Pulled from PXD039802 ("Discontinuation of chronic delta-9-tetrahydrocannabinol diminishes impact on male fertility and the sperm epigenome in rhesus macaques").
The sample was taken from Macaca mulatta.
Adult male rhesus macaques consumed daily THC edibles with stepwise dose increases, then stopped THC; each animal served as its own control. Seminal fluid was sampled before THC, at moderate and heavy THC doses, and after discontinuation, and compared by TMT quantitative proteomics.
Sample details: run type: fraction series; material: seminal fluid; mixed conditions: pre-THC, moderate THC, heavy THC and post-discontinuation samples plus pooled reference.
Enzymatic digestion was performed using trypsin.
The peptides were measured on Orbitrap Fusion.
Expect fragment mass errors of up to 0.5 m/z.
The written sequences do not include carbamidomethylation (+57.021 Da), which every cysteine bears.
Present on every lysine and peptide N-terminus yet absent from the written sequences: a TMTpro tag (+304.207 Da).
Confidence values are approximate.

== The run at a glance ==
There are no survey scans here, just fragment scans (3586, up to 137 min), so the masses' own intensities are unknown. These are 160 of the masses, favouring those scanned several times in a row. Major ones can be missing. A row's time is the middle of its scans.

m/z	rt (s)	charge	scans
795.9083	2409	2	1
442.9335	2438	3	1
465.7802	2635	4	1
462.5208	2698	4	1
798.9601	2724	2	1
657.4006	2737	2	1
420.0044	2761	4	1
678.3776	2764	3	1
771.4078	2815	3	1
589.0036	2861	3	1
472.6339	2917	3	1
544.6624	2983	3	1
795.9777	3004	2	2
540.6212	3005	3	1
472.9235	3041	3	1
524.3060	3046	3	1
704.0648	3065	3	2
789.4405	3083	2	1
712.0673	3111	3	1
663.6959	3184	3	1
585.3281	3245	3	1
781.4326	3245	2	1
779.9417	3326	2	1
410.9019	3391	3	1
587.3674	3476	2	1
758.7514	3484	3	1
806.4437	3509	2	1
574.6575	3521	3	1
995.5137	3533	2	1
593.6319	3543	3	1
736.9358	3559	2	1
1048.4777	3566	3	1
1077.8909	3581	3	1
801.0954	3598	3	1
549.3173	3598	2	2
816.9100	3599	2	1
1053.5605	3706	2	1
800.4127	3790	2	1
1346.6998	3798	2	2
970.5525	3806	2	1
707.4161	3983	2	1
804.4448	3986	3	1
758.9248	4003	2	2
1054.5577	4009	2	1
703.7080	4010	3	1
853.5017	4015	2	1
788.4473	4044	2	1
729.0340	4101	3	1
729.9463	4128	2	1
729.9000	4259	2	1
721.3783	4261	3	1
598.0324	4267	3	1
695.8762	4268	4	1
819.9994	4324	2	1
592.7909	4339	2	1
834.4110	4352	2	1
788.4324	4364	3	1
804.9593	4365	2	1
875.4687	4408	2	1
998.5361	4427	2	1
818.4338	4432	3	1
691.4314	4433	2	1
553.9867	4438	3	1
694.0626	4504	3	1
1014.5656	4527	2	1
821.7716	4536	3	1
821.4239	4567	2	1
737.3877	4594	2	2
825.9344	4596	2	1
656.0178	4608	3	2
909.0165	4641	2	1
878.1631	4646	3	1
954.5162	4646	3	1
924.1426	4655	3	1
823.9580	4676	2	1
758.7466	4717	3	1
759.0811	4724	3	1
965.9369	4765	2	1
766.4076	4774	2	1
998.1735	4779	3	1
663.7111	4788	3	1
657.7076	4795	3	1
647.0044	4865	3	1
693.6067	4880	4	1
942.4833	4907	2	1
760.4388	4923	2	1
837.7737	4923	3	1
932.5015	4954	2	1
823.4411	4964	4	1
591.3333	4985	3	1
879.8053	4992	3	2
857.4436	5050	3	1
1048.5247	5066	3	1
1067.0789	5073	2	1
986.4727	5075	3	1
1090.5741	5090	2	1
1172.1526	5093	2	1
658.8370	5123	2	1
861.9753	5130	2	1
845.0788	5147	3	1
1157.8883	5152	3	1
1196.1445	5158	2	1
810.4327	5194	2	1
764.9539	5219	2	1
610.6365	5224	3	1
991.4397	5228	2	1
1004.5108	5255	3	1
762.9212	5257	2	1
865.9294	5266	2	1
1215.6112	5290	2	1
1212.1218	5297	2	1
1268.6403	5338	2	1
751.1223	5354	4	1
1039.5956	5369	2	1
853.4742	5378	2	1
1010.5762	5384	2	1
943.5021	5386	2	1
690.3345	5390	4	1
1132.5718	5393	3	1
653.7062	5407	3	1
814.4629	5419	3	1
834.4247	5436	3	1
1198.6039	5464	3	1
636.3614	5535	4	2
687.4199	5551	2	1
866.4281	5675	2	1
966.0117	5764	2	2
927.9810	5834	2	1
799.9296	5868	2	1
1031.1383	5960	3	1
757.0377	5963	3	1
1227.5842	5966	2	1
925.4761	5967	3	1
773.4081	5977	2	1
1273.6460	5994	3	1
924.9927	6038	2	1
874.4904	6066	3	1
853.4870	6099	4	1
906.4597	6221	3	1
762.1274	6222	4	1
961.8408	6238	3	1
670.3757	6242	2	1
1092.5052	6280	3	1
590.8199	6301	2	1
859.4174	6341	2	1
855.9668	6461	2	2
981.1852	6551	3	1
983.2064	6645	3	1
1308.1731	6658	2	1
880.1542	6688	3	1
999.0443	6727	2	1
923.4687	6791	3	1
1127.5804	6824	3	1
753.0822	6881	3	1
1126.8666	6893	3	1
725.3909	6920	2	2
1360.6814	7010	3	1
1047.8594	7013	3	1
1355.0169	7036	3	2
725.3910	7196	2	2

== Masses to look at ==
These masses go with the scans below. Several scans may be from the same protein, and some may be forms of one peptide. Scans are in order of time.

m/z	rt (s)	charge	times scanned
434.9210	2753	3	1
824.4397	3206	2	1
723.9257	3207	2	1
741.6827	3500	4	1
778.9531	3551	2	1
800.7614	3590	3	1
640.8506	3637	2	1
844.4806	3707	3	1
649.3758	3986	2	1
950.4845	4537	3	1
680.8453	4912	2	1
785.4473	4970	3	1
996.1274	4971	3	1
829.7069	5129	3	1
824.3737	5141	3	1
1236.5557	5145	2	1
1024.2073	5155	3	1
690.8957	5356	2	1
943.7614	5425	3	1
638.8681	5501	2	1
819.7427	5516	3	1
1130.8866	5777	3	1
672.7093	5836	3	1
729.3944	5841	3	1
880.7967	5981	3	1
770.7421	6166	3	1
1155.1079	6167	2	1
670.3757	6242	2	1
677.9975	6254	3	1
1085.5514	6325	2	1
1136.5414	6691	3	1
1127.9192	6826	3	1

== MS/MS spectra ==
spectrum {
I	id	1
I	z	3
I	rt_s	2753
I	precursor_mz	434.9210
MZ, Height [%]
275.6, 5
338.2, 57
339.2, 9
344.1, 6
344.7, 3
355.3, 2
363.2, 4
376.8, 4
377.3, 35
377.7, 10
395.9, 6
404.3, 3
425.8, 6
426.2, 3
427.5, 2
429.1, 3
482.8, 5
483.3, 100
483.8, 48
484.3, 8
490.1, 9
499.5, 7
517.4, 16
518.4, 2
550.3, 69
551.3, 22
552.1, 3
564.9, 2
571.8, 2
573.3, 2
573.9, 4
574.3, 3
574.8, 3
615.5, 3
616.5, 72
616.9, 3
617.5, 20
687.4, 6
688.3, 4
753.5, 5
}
Peptide candidates:
  VIVHPDYR - 0.99
Fragment assignments: 338.2 is y2 +YR, 550.3 is y4 +PD, 275.6 is y4^2, 687.4 is y5 +H, 344.1 is y5^2, 404.3 is b1 +V, 517.4 is b2 +I, 616.5 is b3 +V, 753.5 is b4 +H, 377.3 is b4^2, 425.8 is b5^2 +P, 483.3 is b6^2 +D, 564.9 is b7^2 +Y, 499.5 is b2-H2O, 518.4 is b2 13C, 551.3 is y4 13C, 688.3 is y5 13C

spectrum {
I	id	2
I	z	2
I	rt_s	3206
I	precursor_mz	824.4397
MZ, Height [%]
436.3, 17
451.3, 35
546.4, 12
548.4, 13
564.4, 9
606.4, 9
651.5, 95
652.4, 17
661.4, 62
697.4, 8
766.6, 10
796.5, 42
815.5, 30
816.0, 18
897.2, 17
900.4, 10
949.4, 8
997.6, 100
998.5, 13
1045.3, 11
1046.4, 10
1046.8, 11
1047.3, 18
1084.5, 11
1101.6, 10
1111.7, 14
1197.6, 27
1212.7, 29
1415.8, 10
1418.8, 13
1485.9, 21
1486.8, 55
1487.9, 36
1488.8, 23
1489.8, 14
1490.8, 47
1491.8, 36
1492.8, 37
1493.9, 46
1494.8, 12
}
Peptide candidates:
  MTCQGDSLK - 0.99
Fragment assignments: 451.3 is y1 +K, 564.4 is y2 +L, 651.5 is y3 +S, 766.6 is y4 +D, 1111.7 is y7 +CQG, 1212.7 is y8 +T, 436.3 is b1 +M, 697.4 is b3 +TC, 997.6 is b6 +QGD, 1084.5 is b7 +S, 1197.6 is b8 +L, 546.4 is y2-H2O, 815.5 is precursor-H2O^2, 652.4 is y3 13C, 998.5 is b6 13C

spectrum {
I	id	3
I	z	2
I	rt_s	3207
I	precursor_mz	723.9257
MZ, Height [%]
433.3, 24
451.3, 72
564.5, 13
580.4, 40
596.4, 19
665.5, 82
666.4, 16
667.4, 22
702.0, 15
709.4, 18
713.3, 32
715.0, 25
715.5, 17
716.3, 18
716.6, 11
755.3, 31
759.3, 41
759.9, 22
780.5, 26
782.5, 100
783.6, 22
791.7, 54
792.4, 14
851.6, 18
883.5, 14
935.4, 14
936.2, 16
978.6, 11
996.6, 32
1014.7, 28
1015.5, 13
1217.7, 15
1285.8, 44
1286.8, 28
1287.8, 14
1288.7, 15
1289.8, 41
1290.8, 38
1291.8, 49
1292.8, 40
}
Peptide candidates:
  QYADTIK - 0.99
Fragment assignments: 451.3 is y1 +K, 564.5 is y2 +I, 665.5 is y3 +T, 780.5 is y4 +D, 851.6 is y5 +A, 1014.7 is y6 +Y, 433.3 is b1 +Q, 596.4 is b2 +Y, 667.4 is b3 +A, 782.5 is b4 +D, 883.5 is b5 +T, 996.6 is b6 +I, 978.6 is b6-H2O, 715.0 is precursor-H2O^2, 666.4 is y3 13C, 783.6 is b4 13C, 1015.5 is y6 13C

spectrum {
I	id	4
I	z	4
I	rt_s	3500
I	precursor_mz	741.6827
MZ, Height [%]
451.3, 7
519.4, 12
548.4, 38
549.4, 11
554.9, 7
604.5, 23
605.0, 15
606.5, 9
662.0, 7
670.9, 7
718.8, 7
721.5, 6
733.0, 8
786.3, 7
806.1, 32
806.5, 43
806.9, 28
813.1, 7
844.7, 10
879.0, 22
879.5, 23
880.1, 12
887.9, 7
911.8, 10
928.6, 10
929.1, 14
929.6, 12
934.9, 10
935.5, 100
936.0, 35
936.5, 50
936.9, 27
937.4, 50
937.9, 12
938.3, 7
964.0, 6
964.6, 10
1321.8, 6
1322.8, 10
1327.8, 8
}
Peptide candidates:
  ESKEEETSIDVAGKPK - 0.99
Fragment assignments: 451.3 is y1 +K, 548.4 is y2 +P, 519.4 is y4^2 +GK, 554.9 is y5^2 +A, 604.5 is y6^2 +V, 1322.8 is y7 +D, 718.8 is y8^2 +I, 606.5 is b5^2, 670.9 is b6^2 +E, 721.5 is b7^2 +T, 879.0 is b10^2 +SID, 928.6 is b11^2 +V, 964.0 is b12^2 +A, 806.5 is b14^3 +GK, 935.5 is b3-H2O, 549.4 is y2 13C

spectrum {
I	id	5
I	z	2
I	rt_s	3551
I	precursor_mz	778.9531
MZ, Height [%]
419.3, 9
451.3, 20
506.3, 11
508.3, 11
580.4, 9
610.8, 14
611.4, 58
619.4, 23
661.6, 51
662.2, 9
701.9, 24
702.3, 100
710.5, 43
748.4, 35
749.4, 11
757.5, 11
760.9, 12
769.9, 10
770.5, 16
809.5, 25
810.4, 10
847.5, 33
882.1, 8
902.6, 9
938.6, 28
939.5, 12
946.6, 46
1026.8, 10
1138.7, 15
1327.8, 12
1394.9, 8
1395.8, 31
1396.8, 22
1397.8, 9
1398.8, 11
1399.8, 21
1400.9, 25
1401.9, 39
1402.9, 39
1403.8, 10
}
Peptide candidates:
  NSIEVVCK - 0.99
Fragment assignments: 451.3 is y1 +K, 611.4 is y2 +C, 710.5 is y3 +V, 809.5 is y4 +V, 938.6 is y5 +E, 1138.7 is y7 +SI, 419.3 is b1 +N, 506.3 is b2 +S, 619.4 is b3 +I, 748.4 is b4 +E, 847.5 is b5 +V, 946.6 is b6 +V, 769.9 is precursor-H2O^2, 749.4 is b4 13C, 810.4 is y4 13C, 939.5 is y5 13C

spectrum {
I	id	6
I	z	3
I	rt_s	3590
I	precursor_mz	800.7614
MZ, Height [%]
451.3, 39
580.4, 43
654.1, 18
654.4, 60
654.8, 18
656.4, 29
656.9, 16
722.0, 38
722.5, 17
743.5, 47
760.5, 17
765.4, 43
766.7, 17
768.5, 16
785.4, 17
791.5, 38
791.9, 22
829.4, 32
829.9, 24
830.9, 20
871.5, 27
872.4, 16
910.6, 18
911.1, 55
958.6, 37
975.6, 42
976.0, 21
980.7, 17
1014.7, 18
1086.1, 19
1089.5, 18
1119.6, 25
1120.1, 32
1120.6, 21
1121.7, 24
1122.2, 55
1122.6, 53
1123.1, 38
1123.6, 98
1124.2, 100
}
Peptide candidates:
  KGVCEEMSGAYEK - 0.99
Fragment assignments: 451.3 is y1 +K, 580.4 is y2 +E, 743.5 is y3 +Y, 871.5 is y5 +GA, 958.6 is y6 +S, 1089.5 is y7 +M, 656.4 is b6^2, 722.0 is b7^2 +M, 765.4 is b8^2 +S, 829.4 is b10^2 +GA, 911.1 is b11^2 +Y, 975.6 is b12^2 +E, 872.4 is y5 13C

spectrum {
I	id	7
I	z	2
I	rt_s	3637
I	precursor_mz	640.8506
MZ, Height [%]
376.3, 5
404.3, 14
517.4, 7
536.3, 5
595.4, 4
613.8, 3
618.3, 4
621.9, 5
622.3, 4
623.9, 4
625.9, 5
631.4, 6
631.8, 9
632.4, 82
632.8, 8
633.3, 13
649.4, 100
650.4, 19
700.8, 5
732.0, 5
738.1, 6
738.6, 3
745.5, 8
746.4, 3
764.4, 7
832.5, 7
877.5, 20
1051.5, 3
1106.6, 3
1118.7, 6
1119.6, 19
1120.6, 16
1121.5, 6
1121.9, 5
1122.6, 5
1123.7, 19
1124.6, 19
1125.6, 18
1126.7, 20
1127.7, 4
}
Peptide candidates:
  VLDLSCNR - 0.99
Fragment assignments: 536.3 is y4, 649.4 is y5 +L, 764.4 is y6 +D, 877.5 is y7 +L, 404.3 is b1 +V, 517.4 is b2 +L, 745.5 is b4 +DL, 832.5 is b5 +S, 1106.6 is b7 +CN, 631.4 is y5-H2O, 376.3 is a1, 631.8 is precursor-H2O^2, 650.4 is y5 13C

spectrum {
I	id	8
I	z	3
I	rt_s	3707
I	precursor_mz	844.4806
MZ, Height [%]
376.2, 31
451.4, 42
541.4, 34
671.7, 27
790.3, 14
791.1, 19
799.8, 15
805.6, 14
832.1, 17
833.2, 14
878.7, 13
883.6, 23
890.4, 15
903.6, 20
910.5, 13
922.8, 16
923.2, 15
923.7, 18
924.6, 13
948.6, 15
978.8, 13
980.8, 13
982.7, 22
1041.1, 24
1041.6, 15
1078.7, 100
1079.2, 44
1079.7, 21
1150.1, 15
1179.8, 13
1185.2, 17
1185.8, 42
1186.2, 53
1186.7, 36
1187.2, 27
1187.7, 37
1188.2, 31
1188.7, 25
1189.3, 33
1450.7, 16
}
Peptide candidates:
  APGAEDYAQQDVVKK - 0.90
Fragment assignments: 451.4 is y1 +K, 883.6 is y2 +K, 982.7 is y3 +V, 541.4 is y4^2 +V, 1078.7 is y14^2, 376.2 is b1 +A, 1450.7 is b11, 1041.1 is b14^2 +VVK, 1179.8 is y5-NH3

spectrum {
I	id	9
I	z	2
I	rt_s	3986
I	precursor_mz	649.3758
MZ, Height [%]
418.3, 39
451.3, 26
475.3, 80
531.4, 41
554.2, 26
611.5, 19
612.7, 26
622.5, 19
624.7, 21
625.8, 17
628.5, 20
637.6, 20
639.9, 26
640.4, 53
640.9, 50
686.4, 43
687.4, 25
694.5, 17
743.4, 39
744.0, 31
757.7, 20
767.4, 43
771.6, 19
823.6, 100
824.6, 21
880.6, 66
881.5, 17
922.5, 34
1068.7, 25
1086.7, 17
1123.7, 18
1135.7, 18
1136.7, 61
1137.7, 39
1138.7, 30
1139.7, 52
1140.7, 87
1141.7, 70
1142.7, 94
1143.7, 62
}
Peptide candidates:
  LIYEVSNR - 0.99
Fragment assignments: 475.3 is y4, 767.4 is y6 +YE, 880.6 is y7 +I, 418.3 is b1 +L, 531.4 is b2 +I, 694.5 is b3 +Y, 823.6 is b4 +E, 922.5 is b5 +V, 1123.7 is b7 +SN, 640.4 is precursor-H2O^2, 824.6 is b4 13C, 881.5 is y7 13C

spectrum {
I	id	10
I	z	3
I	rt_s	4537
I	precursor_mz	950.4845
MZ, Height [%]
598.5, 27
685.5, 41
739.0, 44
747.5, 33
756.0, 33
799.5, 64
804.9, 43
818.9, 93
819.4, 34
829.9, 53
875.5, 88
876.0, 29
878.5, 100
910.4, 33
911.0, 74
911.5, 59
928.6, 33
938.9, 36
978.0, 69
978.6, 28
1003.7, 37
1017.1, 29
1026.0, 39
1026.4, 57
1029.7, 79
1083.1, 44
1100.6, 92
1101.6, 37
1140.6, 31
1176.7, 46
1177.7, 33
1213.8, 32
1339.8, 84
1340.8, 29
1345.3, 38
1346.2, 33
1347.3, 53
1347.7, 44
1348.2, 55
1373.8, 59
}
Peptide candidates:
  SVQGSDQGLYHCIATENSFK - 0.99
Fragment assignments: 598.5 is y2 +FK, 685.5 is y3 +S, 799.5 is y4 +N, 928.6 is y5 +E, 1029.7 is y6 +T, 1100.6 is y7 +A, 1213.8 is y8 +I, 1373.8 is y9 +C, 756.0 is y10^2 +H, 878.5 is b6, 1176.7 is b9 +QGL, 1339.8 is b10 +Y, 739.0 is b11^2 +H, 818.9 is b12^2 +C, 875.5 is b13^2 +I, 911.0 is b14^2 +A, 1026.4 is b16^2 +TE, 1083.1 is b17^2 +N, 1017.1 is b16-H2O^2, 978.6 is a7, 1101.6 is y7 13C, 1177.7 is b9 13C, 1340.8 is b10 13C

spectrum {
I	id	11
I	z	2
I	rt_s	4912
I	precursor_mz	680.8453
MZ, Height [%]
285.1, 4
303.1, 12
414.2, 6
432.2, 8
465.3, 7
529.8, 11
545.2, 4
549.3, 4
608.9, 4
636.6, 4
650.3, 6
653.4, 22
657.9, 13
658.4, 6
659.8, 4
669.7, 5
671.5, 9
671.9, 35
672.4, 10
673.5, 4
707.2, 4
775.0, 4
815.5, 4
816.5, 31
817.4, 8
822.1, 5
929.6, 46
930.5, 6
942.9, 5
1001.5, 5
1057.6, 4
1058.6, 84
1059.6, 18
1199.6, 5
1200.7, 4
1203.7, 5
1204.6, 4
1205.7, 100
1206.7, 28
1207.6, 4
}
Peptide candidates:
  SFNYIEFH - 0.99
Fragment assignments: 303.1 is y2 +FH, 432.2 is y3 +E, 545.2 is y4 +I, 653.4 is b3 +SFN, 816.5 is b4 +Y, 929.6 is b5 +I, 1058.6 is b6 +E, 1205.7 is b7 +F, 285.1 is y2-H2O, 414.2 is y3-H2O, 671.9 is precursor-H2O^2, 817.4 is b4 13C, 930.5 is b5 13C, 1059.6 is b6 13C, 1206.7 is b7 13C

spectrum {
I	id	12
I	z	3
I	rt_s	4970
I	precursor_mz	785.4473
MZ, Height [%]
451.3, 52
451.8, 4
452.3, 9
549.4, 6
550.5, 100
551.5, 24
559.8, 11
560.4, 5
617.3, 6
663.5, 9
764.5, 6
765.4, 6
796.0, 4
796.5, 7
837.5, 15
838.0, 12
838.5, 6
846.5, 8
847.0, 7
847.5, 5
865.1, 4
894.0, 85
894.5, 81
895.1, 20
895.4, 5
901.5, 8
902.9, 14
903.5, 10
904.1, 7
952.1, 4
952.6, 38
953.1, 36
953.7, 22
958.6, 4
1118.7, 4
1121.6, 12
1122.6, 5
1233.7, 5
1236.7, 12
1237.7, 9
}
Peptide candidates:
  VLAQNAGYDPQETLVK - 0.99
Fragment assignments: 451.3 is y1 +K, 550.5 is y2 +V, 663.5 is y3 +L, 764.5 is y4 +T, 1118.7 is y7 +PQE, 559.8 is y7^2, 1233.7 is y8 +D, 617.3 is y8^2, 901.5 is b6, 958.6 is b7 +G, 1121.6 is b8 +Y, 1236.7 is b9 +D, 796.0 is b12^2 +PQE, 846.5 is b13^2 +T, 902.9 is b14^2 +L, 952.6 is b15^2 +V, 837.5 is b13-H2O^2, 894.0 is b14-H2O^2, 560.4 is a3, 551.5 is y2 13C, 1122.6 is b8 13C, 1237.7 is b9 13C

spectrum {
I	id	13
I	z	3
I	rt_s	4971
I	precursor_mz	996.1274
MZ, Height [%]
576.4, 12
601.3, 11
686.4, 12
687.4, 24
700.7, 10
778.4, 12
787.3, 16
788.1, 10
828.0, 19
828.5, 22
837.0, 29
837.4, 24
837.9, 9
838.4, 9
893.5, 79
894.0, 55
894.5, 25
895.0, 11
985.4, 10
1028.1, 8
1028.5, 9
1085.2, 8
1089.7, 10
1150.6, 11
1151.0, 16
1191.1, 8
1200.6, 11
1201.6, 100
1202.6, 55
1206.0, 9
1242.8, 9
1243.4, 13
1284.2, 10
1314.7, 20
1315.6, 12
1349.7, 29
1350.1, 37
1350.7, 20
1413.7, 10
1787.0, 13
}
Peptide candidates:
  RDPCGCYSVSSVLPGCAEPWN[Deamidated]NR - 0.70
  RDPCGCYSVSSVLPGCAEPWNN[Deamidated]R - 0.10
  anything else - 0.20
Positional isomers that this scan does not fully resolve.
Fragment assignments (best match): 687.4 is y5, 1201.6 is y10, 601.3 is y10^2, 1314.7 is y11 +L, 1413.7 is y12 +V, 1206.0 is y21^2, 576.4 is b2 +RD, 700.7 is b9^2, 787.3 is b11^2 +SS, 837.0 is b12^2 +V, 893.5 is b13^2 +L, 1151.0 is b18^2, 1349.7 is b21^2 +PWN[Deamidated], 778.4 is b11-H2O^2, 828.0 is b12-H2O^2, 1202.6 is y10 13C, 1315.6 is y11 13C

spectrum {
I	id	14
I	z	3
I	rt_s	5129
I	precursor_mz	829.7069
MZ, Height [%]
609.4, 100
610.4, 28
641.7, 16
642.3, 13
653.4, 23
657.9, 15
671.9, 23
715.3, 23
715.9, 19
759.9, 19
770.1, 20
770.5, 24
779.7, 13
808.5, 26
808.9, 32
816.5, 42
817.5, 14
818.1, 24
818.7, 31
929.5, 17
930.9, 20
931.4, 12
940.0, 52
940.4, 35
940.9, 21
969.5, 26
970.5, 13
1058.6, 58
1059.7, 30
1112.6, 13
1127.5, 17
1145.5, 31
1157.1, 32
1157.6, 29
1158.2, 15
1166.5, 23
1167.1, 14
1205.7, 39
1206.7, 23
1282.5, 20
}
Against scan 11, the neutral mass is about 1126.42 Da heavier. Recurring here: that scan's b3, b4, b5, b6 and b7.
Peptide candidates:
  SFNYIEFHCNM[Oxidation]DGYVDR - 0.99
Fragment assignments: 609.4 is y5, 1145.5 is y9, 1282.5 is y10 +H, 641.7 is y10^2, 715.3 is y11^2 +F, 653.4 is b3 +SFN, 816.5 is b4 +Y, 929.5 is b5 +I, 1058.6 is b6 +E, 1205.7 is b7 +F, 671.9 is b8^2 +H, 808.9 is b10^2 +CN, 940.0 is b12^2 +M[Oxidation]D, 1157.1 is b16^2, 1127.5 is y9-H2O, 930.9 is b12-H2O^2, 610.4 is y5 13C, 817.5 is b4 13C, 1059.7 is b6 13C, 1206.7 is b7 13C

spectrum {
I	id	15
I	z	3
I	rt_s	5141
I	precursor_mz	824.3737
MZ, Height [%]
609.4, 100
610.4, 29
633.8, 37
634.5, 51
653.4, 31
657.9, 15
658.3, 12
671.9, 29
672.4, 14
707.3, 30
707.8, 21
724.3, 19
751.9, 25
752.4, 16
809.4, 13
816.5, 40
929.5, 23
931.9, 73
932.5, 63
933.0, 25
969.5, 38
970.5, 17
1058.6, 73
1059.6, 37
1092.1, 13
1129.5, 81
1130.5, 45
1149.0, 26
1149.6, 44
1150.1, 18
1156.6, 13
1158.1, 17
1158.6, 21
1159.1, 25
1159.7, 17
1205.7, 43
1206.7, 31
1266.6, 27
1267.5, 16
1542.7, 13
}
Against scan 14, the neutral mass is about 16.00 Da lighter. Shared peaks include that scan's b3, b4, b5, b6, b7, b8^2 and y5. Moved by the same mass, divided by the ion's charge: scan 14's b12^2 to 931.9, b16^2 to 1149.0, y9 to 1129.5, y10 to 1266.6, y10^2 to 633.8.
Peptide candidates:
  SFNYIEFHCNMDGYVDR - 0.99
Fragment assignments: 609.4 is y5, 724.3 is y6 +D, 969.5 is y8 +NM, 1129.5 is y9 +C, 1266.6 is y10 +H, 633.8 is y10^2, 707.3 is y11^2 +F, 1542.7 is y12 +E, 653.4 is b3 +SFN, 816.5 is b4 +Y, 929.5 is b5 +I, 1058.6 is b6 +E, 1205.7 is b7 +F, 671.9 is b8^2 +H, 751.9 is b9^2 +C, 931.9 is b12^2 +NMD, 1149.0 is b16^2, 610.4 is y5 13C, 970.5 is y8 13C, 1059.6 is b6 13C, 1130.5 is y9 13C, 1206.7 is b7 13C, 1267.5 is y10 13C

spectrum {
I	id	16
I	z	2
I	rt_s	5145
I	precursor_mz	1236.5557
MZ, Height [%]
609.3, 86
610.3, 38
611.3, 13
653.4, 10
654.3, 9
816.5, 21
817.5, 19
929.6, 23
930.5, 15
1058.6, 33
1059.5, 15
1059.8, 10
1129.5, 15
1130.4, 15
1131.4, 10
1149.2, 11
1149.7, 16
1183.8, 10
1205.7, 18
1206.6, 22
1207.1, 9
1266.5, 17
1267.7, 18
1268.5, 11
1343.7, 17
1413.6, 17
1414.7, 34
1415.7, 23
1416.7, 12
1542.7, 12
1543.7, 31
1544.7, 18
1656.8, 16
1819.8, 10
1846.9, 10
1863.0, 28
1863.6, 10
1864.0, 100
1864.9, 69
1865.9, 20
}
Peptide candidates:
  SFNYIEFHCNMDGYVDR with an M+1 precursor - 0.30
  SFN[Deamidated]YIEFHCNMDGYVDR - 0.10
  anything else - 0.60
Fragment assignments (best match): 609.3 is y5, 1129.5 is y9, 1266.5 is y10 +H, 1413.6 is y11 +F, 1542.7 is y12 +E, 653.4 is b3 +SFN, 816.5 is b4 +Y, 929.6 is b5 +I, 1058.6 is b6 +E, 1205.7 is b7 +F, 1863.0 is b12, 1149.2 is b16^2, 610.3 is y5 13C, 930.5 is b5 13C, 1059.5 is b6 13C

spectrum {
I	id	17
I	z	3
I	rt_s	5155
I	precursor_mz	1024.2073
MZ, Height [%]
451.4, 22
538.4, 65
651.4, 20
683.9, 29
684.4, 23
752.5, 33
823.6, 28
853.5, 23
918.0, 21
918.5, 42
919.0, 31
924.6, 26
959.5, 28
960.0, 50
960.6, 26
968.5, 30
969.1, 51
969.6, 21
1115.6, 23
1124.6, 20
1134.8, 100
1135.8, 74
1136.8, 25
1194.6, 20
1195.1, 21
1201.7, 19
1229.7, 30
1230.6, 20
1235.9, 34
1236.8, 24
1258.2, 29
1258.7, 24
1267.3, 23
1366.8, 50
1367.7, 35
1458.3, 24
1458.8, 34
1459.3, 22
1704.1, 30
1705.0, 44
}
Peptide candidates:
  ETFTCTADHPELETPLTATISK - 0.90
Fragment assignments: 451.4 is y1 +K, 538.4 is y2 +S, 651.4 is y3 +I, 752.5 is y4 +T, 823.6 is y5 +A, 924.6 is y6 +T, 1134.8 is y8 +PL, 1235.9 is y9 +T, 1704.1 is y13, 1195.1 is y19^2, 1115.6 is b7, 684.4 is b9^2 +DH, 918.5 is b13^2, 969.1 is b14^2 +T, 1124.6 is b17^2 +PLT, 1267.3 is b20^2 +ATI, 960.0 is b14-H2O^2, 1201.7 is b19-H2O^2, 1258.2 is b20-H2O^2, 1135.8 is y8 13C, 1236.8 is y9 13C

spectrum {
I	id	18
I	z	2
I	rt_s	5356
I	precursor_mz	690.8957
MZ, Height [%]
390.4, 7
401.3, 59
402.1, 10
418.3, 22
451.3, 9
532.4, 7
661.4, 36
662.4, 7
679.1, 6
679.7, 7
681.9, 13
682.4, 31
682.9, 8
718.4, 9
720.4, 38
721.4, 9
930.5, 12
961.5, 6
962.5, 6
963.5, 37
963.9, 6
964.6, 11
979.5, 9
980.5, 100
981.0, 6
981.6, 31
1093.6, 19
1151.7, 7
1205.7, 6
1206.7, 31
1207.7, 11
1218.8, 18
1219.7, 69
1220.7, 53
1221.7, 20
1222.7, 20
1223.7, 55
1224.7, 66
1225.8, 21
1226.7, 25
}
Peptide candidates:
  INEGFDLLR - 0.99
Fragment assignments: 401.3 is y3 +LLR, 720.4 is y6 +GFD, 963.5 is y8 +NE, 418.3 is b1 +I, 532.4 is b2 +N, 661.4 is b3 +E, 718.4 is b4 +G, 980.5 is b6 +FD, 1093.6 is b7 +L, 1206.7 is b8 +L, 390.4 is a1, 681.9 is precursor-H2O^2, 402.1 is y3 13C, 662.4 is b3 13C, 721.4 is y6 13C, 1207.7 is b8 13C

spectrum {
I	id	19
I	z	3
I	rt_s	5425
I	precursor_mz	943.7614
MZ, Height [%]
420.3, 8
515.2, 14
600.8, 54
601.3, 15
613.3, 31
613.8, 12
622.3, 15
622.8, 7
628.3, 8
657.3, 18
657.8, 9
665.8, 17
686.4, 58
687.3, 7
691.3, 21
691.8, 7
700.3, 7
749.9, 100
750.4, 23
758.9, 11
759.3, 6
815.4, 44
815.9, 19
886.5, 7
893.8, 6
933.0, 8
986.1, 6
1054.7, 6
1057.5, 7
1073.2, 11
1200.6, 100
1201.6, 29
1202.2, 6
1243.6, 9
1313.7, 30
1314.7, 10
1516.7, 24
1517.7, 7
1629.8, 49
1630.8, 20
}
Peptide candidates:
  DPCGCYSVSSVLPGCAEPWNNR - 0.90
Fragment assignments: 686.4 is y5, 815.4 is y6 +E, 886.5 is y7 +A, 1200.6 is y10 +PGC, 600.8 is y10^2, 1313.7 is y11 +L, 657.3 is y11^2, 750.4 is y13^2 +SV, 420.3 is b1 +D, 1057.5 is b6, 1243.6 is b8 +SV, 622.3 is b8^2, 665.8 is b9^2 +S, 1516.7 is b11 +SV, 758.9 is b11^2, 1629.8 is b12 +L, 749.9 is b11-H2O^2, 687.3 is y5 13C, 1201.6 is y10 13C, 1314.7 is y11 13C, 1517.7 is b11 13C, 1630.8 is b12 13C

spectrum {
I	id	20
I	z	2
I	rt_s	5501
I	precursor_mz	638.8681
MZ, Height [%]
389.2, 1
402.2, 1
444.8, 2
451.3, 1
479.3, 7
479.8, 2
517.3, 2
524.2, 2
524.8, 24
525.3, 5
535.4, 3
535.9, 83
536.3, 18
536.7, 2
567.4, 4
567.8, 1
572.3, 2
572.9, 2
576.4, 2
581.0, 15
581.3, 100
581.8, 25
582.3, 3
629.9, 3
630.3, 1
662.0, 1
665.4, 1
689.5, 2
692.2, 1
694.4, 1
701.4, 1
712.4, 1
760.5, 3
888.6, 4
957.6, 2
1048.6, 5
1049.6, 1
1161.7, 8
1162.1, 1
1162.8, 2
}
Peptide candidates: unidentified

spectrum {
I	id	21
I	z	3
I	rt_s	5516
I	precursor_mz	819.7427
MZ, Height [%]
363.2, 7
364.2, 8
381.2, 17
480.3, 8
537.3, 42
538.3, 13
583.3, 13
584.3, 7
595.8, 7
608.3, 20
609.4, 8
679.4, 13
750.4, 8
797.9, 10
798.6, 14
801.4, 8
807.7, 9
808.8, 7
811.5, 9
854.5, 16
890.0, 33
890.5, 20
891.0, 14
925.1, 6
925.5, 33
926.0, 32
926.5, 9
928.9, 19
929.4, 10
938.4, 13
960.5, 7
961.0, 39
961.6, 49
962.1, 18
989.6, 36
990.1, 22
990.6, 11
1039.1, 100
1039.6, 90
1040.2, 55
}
Peptide candidates:
  NTGMETPTGVCAALAAAGVQPH - 0.90
Fragment assignments: 381.2 is y3 +QPH, 480.3 is y4 +V, 537.3 is y5 +G, 608.3 is y6 +A, 679.4 is y7 +A, 750.4 is y8 +A, 583.3 is y12^2, 938.4 is b6, 797.9 is b13^2, 854.5 is b14^2 +L, 890.0 is b15^2 +A, 925.5 is b16^2 +A, 961.0 is b17^2 +A, 989.6 is b18^2 +G, 1039.1 is b19^2 +V, 363.2 is y3-H2O, 364.2 is y3-NH3, 960.5 is y20-H2O^2, 538.3 is y5 13C, 609.4 is y6 13C

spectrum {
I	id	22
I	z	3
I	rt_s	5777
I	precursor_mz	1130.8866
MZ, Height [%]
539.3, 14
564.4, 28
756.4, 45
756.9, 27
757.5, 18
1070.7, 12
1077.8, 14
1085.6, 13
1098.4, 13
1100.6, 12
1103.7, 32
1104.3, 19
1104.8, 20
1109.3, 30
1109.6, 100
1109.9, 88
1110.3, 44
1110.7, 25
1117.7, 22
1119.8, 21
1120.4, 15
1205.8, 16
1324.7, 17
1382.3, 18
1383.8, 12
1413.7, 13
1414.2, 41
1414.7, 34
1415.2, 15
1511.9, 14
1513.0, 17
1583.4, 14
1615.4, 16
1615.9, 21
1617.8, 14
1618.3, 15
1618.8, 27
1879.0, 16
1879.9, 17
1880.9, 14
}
Peptide candidates: no peptide assigned

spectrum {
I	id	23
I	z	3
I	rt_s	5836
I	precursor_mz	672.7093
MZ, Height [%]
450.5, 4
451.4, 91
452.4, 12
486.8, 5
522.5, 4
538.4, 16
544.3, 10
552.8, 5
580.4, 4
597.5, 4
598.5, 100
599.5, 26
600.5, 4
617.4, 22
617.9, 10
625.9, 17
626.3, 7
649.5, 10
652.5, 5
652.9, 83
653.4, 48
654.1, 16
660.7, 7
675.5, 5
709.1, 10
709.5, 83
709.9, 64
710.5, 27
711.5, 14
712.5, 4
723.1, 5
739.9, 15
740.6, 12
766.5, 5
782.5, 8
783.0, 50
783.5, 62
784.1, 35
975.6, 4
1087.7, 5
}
Peptide candidates:
  INLN[Deamidated]SEEEALFK - 0.30
  IN[Deamidated]LNSEEEALFK - 0.25
  INLNSEEEALFK with an M+1 precursor - 0.10
  anything else - 0.35
Fragment assignments (best match): 451.4 is y1 +K, 598.5 is y2 +F, 711.5 is y3 +L, 782.5 is y4 +A, 617.9 is b8^2, 653.4 is b9^2 +A, 709.9 is b10^2 +L, 783.5 is b11^2 +F, 580.4 is y2-H2O, 1087.7 is b7-H2O, 544.3 is b7-H2O^2, 452.4 is y1 13C, 599.5 is y2 13C, 712.5 is y3 13C

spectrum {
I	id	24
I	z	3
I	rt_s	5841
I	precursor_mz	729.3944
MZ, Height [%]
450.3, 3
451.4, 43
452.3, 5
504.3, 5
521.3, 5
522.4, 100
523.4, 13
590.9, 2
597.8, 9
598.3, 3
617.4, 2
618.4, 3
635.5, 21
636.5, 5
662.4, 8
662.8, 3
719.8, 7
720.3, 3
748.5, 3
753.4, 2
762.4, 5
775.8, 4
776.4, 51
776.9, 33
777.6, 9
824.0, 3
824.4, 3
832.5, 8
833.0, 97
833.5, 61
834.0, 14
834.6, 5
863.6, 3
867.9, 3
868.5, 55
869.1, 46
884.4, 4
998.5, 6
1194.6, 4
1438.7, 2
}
Peptide candidates:
  TMSEMGGPVEDLIAK - 0.99
Fragment assignments: 451.4 is y1 +K, 522.4 is y2 +A, 635.5 is y3 +I, 748.5 is y4 +L, 863.6 is y5 +D, 753.4 is b4, 884.4 is b5 +M, 998.5 is b7 +GG, 1194.6 is b9 +PV, 597.8 is b9^2, 662.4 is b10^2 +E, 1438.7 is b11 +D, 719.8 is b11^2, 776.4 is b12^2 +L, 833.0 is b13^2 +I, 868.5 is b14^2 +A, 504.3 is y2-H2O, 617.4 is y3-H2O, 618.4 is y3-NH3, 824.0 is b13-H2O^2, 452.3 is y1 13C, 523.4 is y2 13C, 636.5 is y3 13C

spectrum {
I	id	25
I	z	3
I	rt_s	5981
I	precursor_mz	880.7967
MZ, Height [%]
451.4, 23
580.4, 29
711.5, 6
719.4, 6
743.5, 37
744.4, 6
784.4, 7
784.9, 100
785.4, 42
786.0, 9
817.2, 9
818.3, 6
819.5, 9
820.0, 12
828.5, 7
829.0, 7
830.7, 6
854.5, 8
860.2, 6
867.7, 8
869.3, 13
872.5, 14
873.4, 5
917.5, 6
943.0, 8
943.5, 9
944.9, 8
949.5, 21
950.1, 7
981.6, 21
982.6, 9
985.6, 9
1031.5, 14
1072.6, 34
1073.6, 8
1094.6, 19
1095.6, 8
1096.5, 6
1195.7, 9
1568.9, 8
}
Peptide candidates:
  VEDAYVLTCNVSLEYEK - 0.99
Fragment assignments: 451.4 is y1 +K, 580.4 is y2 +E, 743.5 is y3 +Y, 872.5 is y4 +E, 985.6 is y5 +L, 1072.6 is y6 +S, 830.7 is y11^2, 719.4 is b4, 981.6 is b6 +YV, 1094.6 is b7 +L, 1195.7 is b8 +T, 1568.9 is b11 +CNV, 784.9 is b11^2, 828.5 is b12^2 +S, 949.5 is b14^2 +LE, 1031.5 is b15^2 +Y, 819.5 is b12-H2O^2, 744.4 is y3 13C, 873.4 is y4 13C, 982.6 is b6 13C, 1073.6 is y6 13C

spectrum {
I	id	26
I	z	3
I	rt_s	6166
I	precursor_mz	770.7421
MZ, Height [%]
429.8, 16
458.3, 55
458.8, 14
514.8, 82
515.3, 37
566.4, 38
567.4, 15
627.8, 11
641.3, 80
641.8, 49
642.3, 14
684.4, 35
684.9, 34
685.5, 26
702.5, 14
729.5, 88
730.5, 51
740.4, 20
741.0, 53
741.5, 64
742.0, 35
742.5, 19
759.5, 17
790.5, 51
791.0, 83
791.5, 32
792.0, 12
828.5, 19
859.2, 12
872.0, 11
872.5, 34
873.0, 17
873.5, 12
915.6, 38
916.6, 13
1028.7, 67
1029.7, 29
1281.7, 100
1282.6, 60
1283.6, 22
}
Peptide candidates:
  VVAQGVGIPEDSIFTMADR with an M+1 precursor - 0.90
Fragment assignments: 740.4 is y6, 1281.7 is y11, 641.3 is y11^2, 702.5 is b4, 759.5 is b5 +G, 429.8 is b6^2 +V, 915.6 is b7 +G, 1028.7 is b8 +I, 627.8 is b10^2 +PE, 859.2 is b14^2, 741.5 is b5-H2O, 916.6 is b7 13C, 1029.7 is b8 13C, 1282.6 is y11 13C

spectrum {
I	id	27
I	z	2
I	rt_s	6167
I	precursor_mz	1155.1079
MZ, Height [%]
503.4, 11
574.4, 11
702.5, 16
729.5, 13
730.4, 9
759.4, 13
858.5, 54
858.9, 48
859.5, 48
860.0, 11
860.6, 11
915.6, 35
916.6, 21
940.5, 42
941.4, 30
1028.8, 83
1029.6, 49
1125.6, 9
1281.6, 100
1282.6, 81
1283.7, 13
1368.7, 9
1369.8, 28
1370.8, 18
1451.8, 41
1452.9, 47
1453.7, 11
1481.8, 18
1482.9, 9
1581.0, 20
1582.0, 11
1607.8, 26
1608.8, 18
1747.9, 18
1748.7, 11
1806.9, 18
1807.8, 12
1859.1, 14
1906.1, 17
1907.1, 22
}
Peptide candidates:
  VVAQGVGIPEDSIFTMADR - 0.99
Fragment assignments: 940.5 is y8, 1281.6 is y11 +PED, 1451.8 is y13 +GI, 1607.8 is y15 +GV, 1806.9 is y17 +AQ, 1906.1 is y18 +V, 503.4 is b2 +VV, 574.4 is b3 +A, 702.5 is b4 +Q, 759.4 is b5 +G, 858.5 is b6 +V, 915.6 is b7 +G, 1028.8 is b8 +I, 1369.8 is b11 +PED, 916.6 is b7 13C, 941.4 is y8 13C, 1029.6 is b8 13C, 1282.6 is y11 13C, 1370.8 is b11 13C, 1452.9 is y13 13C, 1608.8 is y15 13C, 1807.8 is y17 13C, 1907.1 is y18 13C

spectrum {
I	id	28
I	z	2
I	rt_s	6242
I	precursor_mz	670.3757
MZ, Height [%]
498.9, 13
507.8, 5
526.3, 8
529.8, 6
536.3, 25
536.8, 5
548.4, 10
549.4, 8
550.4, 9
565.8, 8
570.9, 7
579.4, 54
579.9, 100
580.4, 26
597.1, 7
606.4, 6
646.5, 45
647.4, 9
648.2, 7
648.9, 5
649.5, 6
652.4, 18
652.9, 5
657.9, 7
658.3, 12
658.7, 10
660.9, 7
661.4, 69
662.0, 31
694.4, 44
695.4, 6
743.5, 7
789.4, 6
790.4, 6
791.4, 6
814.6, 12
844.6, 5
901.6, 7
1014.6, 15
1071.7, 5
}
Peptide candidates:
  DLLPASLGSY - 0.99
Fragment assignments: 526.3 is y5, 694.4 is y7 +PA, 646.5 is b3 +DLL, 743.5 is b4 +P, 814.6 is b5 +A, 901.6 is b6 +S, 1014.6 is b7 +L, 1071.7 is b8 +G, 789.4 is y8-H2O, 661.4 is precursor-H2O^2, 647.4 is b3 13C, 695.4 is y7 13C

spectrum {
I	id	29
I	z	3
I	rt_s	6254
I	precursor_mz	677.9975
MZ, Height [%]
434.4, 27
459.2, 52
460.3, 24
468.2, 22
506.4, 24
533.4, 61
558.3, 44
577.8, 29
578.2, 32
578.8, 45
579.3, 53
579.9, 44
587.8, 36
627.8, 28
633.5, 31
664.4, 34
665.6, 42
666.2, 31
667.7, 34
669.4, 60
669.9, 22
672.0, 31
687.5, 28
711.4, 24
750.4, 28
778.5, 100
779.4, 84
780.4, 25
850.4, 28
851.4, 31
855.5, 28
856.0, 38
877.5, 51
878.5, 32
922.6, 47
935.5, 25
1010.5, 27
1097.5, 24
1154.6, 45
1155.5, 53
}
Peptide candidates: none found

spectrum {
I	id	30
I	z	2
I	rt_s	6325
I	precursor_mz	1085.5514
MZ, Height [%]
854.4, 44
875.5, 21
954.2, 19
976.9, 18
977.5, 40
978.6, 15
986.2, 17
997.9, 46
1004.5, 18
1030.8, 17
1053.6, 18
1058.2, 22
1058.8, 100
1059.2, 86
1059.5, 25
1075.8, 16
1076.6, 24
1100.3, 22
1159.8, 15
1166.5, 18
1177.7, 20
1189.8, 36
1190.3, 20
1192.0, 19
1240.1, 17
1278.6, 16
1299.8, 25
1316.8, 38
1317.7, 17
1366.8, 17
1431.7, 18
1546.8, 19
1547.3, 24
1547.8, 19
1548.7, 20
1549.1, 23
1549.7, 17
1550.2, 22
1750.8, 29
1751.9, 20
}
Peptide candidates:
  DTMSDQALEALSASLGTR - 0.90
Fragment assignments: 875.5 is y9, 1004.5 is y10 +E, 1316.8 is y13 +QAL, 1431.7 is y14 +D, 1750.8 is y17 +TMS, 854.4 is b5, 1053.6 is b7 +QA, 1166.5 is b8 +L, 1366.8 is b10 +EA, 1299.8 is y13-NH3, 1278.6 is b9-NH3, 1076.6 is precursor-H2O^2, 1317.7 is y13 13C, 1751.9 is y17 13C

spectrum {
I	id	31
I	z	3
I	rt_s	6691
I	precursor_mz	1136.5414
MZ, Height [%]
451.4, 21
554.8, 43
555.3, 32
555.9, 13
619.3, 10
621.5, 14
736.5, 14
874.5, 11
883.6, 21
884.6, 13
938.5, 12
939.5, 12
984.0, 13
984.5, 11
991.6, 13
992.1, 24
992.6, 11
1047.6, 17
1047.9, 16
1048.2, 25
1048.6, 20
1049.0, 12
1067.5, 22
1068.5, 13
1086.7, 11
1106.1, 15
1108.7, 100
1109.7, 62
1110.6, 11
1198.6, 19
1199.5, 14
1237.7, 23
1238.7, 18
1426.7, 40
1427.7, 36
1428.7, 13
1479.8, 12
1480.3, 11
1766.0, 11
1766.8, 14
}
Peptide candidates: not identified

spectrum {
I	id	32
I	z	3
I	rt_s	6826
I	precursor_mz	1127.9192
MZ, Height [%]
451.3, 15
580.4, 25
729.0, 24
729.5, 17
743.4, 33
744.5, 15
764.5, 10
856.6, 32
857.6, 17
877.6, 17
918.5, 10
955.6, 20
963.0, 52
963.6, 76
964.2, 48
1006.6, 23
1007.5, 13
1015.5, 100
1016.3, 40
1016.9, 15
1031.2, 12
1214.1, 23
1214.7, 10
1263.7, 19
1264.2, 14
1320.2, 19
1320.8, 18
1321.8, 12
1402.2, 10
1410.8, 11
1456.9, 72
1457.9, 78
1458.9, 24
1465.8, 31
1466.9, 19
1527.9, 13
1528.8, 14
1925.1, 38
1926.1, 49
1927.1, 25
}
Peptide candidates: no peptide assigned

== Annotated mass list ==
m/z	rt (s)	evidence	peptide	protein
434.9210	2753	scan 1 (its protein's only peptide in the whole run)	VIVHPDYR	C1RL (rests on one peptide)
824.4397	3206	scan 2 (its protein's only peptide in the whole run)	MTCQGDSLK	Ig-like domain-containing protein (A0A5F8A1X1) (rests on one peptide)
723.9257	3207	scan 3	QYADTIK	Monocyte differentiation antigen CD14 (G7MUY7)
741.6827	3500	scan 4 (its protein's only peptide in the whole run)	ESKEEETSIDVAGKPK	SLC16A1 (rests on one peptide)
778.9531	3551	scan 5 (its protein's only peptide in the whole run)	NSIEVVCK	LRRC37A/B like protein 1 C-terminal domain-containing protein (F7CED7) (rests on one peptide)
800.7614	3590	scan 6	KGVCEEMSGAYEK	AMBP
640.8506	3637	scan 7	VLDLSCNR	Monocyte differentiation antigen CD14 (G7MUY7)
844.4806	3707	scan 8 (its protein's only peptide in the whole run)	APGAEDYAQQDVVKK	CNP (rests on one peptide)
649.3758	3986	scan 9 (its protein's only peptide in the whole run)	LIYEVSNR	IGKV2-104 (rests on one peptide)
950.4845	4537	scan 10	SVQGSDQGLYHCIATENSFK	SEMA3C
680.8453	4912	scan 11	SFNYIEFH	EDDM3B
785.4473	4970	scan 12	VLAQNAGYDPQETLVK	CCT6B
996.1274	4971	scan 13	RDPCGCYSVSSVLPGCAEPWN[Deamidated]NR (uncertain)	Ig-like domain-containing protein (H9H2V9), if the peptide is right
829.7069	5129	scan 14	SFNYIEFHCNM[Oxidation]DGYVDR	EDDM3B
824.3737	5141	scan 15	SFNYIEFHCNMDGYVDR	EDDM3B
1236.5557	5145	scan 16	SFNYIEFHCNMDGYVDR with an M+1 precursor (only a guess)	EDDM3B, if the peptide is right
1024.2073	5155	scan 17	ETFTCTADHPELETPLTATISK	Ig-like domain-containing protein (H9H2V9)
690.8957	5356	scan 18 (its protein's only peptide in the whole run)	INEGFDLLR	Alcohol dehydrogenase 1B (class I), beta polypeptide (F6Y3V7) (rests on one peptide)
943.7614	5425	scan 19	DPCGCYSVSSVLPGCAEPWNNR	Ig-like domain-containing protein (H9H2V9)
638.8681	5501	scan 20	unknown	-
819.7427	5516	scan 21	NTGMETPTGVCAALAAAGVQPH	Monocyte differentiation antigen CD14 (G7MUY7)
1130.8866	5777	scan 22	unknown	-
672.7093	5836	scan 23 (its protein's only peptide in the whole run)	INLN[Deamidated]SEEEALFK (only a guess)	LDHC, if the peptide is right (rests on one peptide)
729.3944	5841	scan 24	TMSEMGGPVEDLIAK	IFITM10
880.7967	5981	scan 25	VEDAYVLTCNVSLEYEK	a variant or close relative of CCT6B
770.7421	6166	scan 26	VVAQGVGIPEDSIFTMADR with an M+1 precursor	AMBP
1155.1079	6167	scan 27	VVAQGVGIPEDSIFTMADR	AMBP
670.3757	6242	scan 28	DLLPASLGSY	PTPRG
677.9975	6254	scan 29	unknown	-
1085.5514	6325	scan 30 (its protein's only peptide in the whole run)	DTMSDQALEALSASLGTR	CAST (rests on one peptide)
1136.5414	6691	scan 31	unknown	-
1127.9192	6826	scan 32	unknown	-

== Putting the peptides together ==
- Scans 3, 7 and 21: 3 peptides of Monocyte differentiation antigen CD14 (EGK_16922, G7MUY7). These scans cover residues 91-97, 241-262 and 311-318 of its 385 residues.
- Scans 6, 26 and 27: 2 peptides of Protein AMBP (AMBP, A0A5F8A822). These scans cover residues 88-100 and 167-185 of its 372 residues.
- Scans 11, 14 and 15: 2 peptides of Epididymal protein 3B (EDDM3B, F7G6N7). These scans cover residues 119-135 of its 147 residues. Scan 16 may belong here too.
- Scans 12 and 25: 2 peptides of Chaperonin containing TCP1 subunit 6B (CCT6B, A0A1D5QC11) or of its close relatives.
- Scans 17 and 19: 2 peptides of Ig-like domain-containing protein (H9H2V9). These scans cover residues 178-221 of its 404 residues. Scan 13 may belong here too.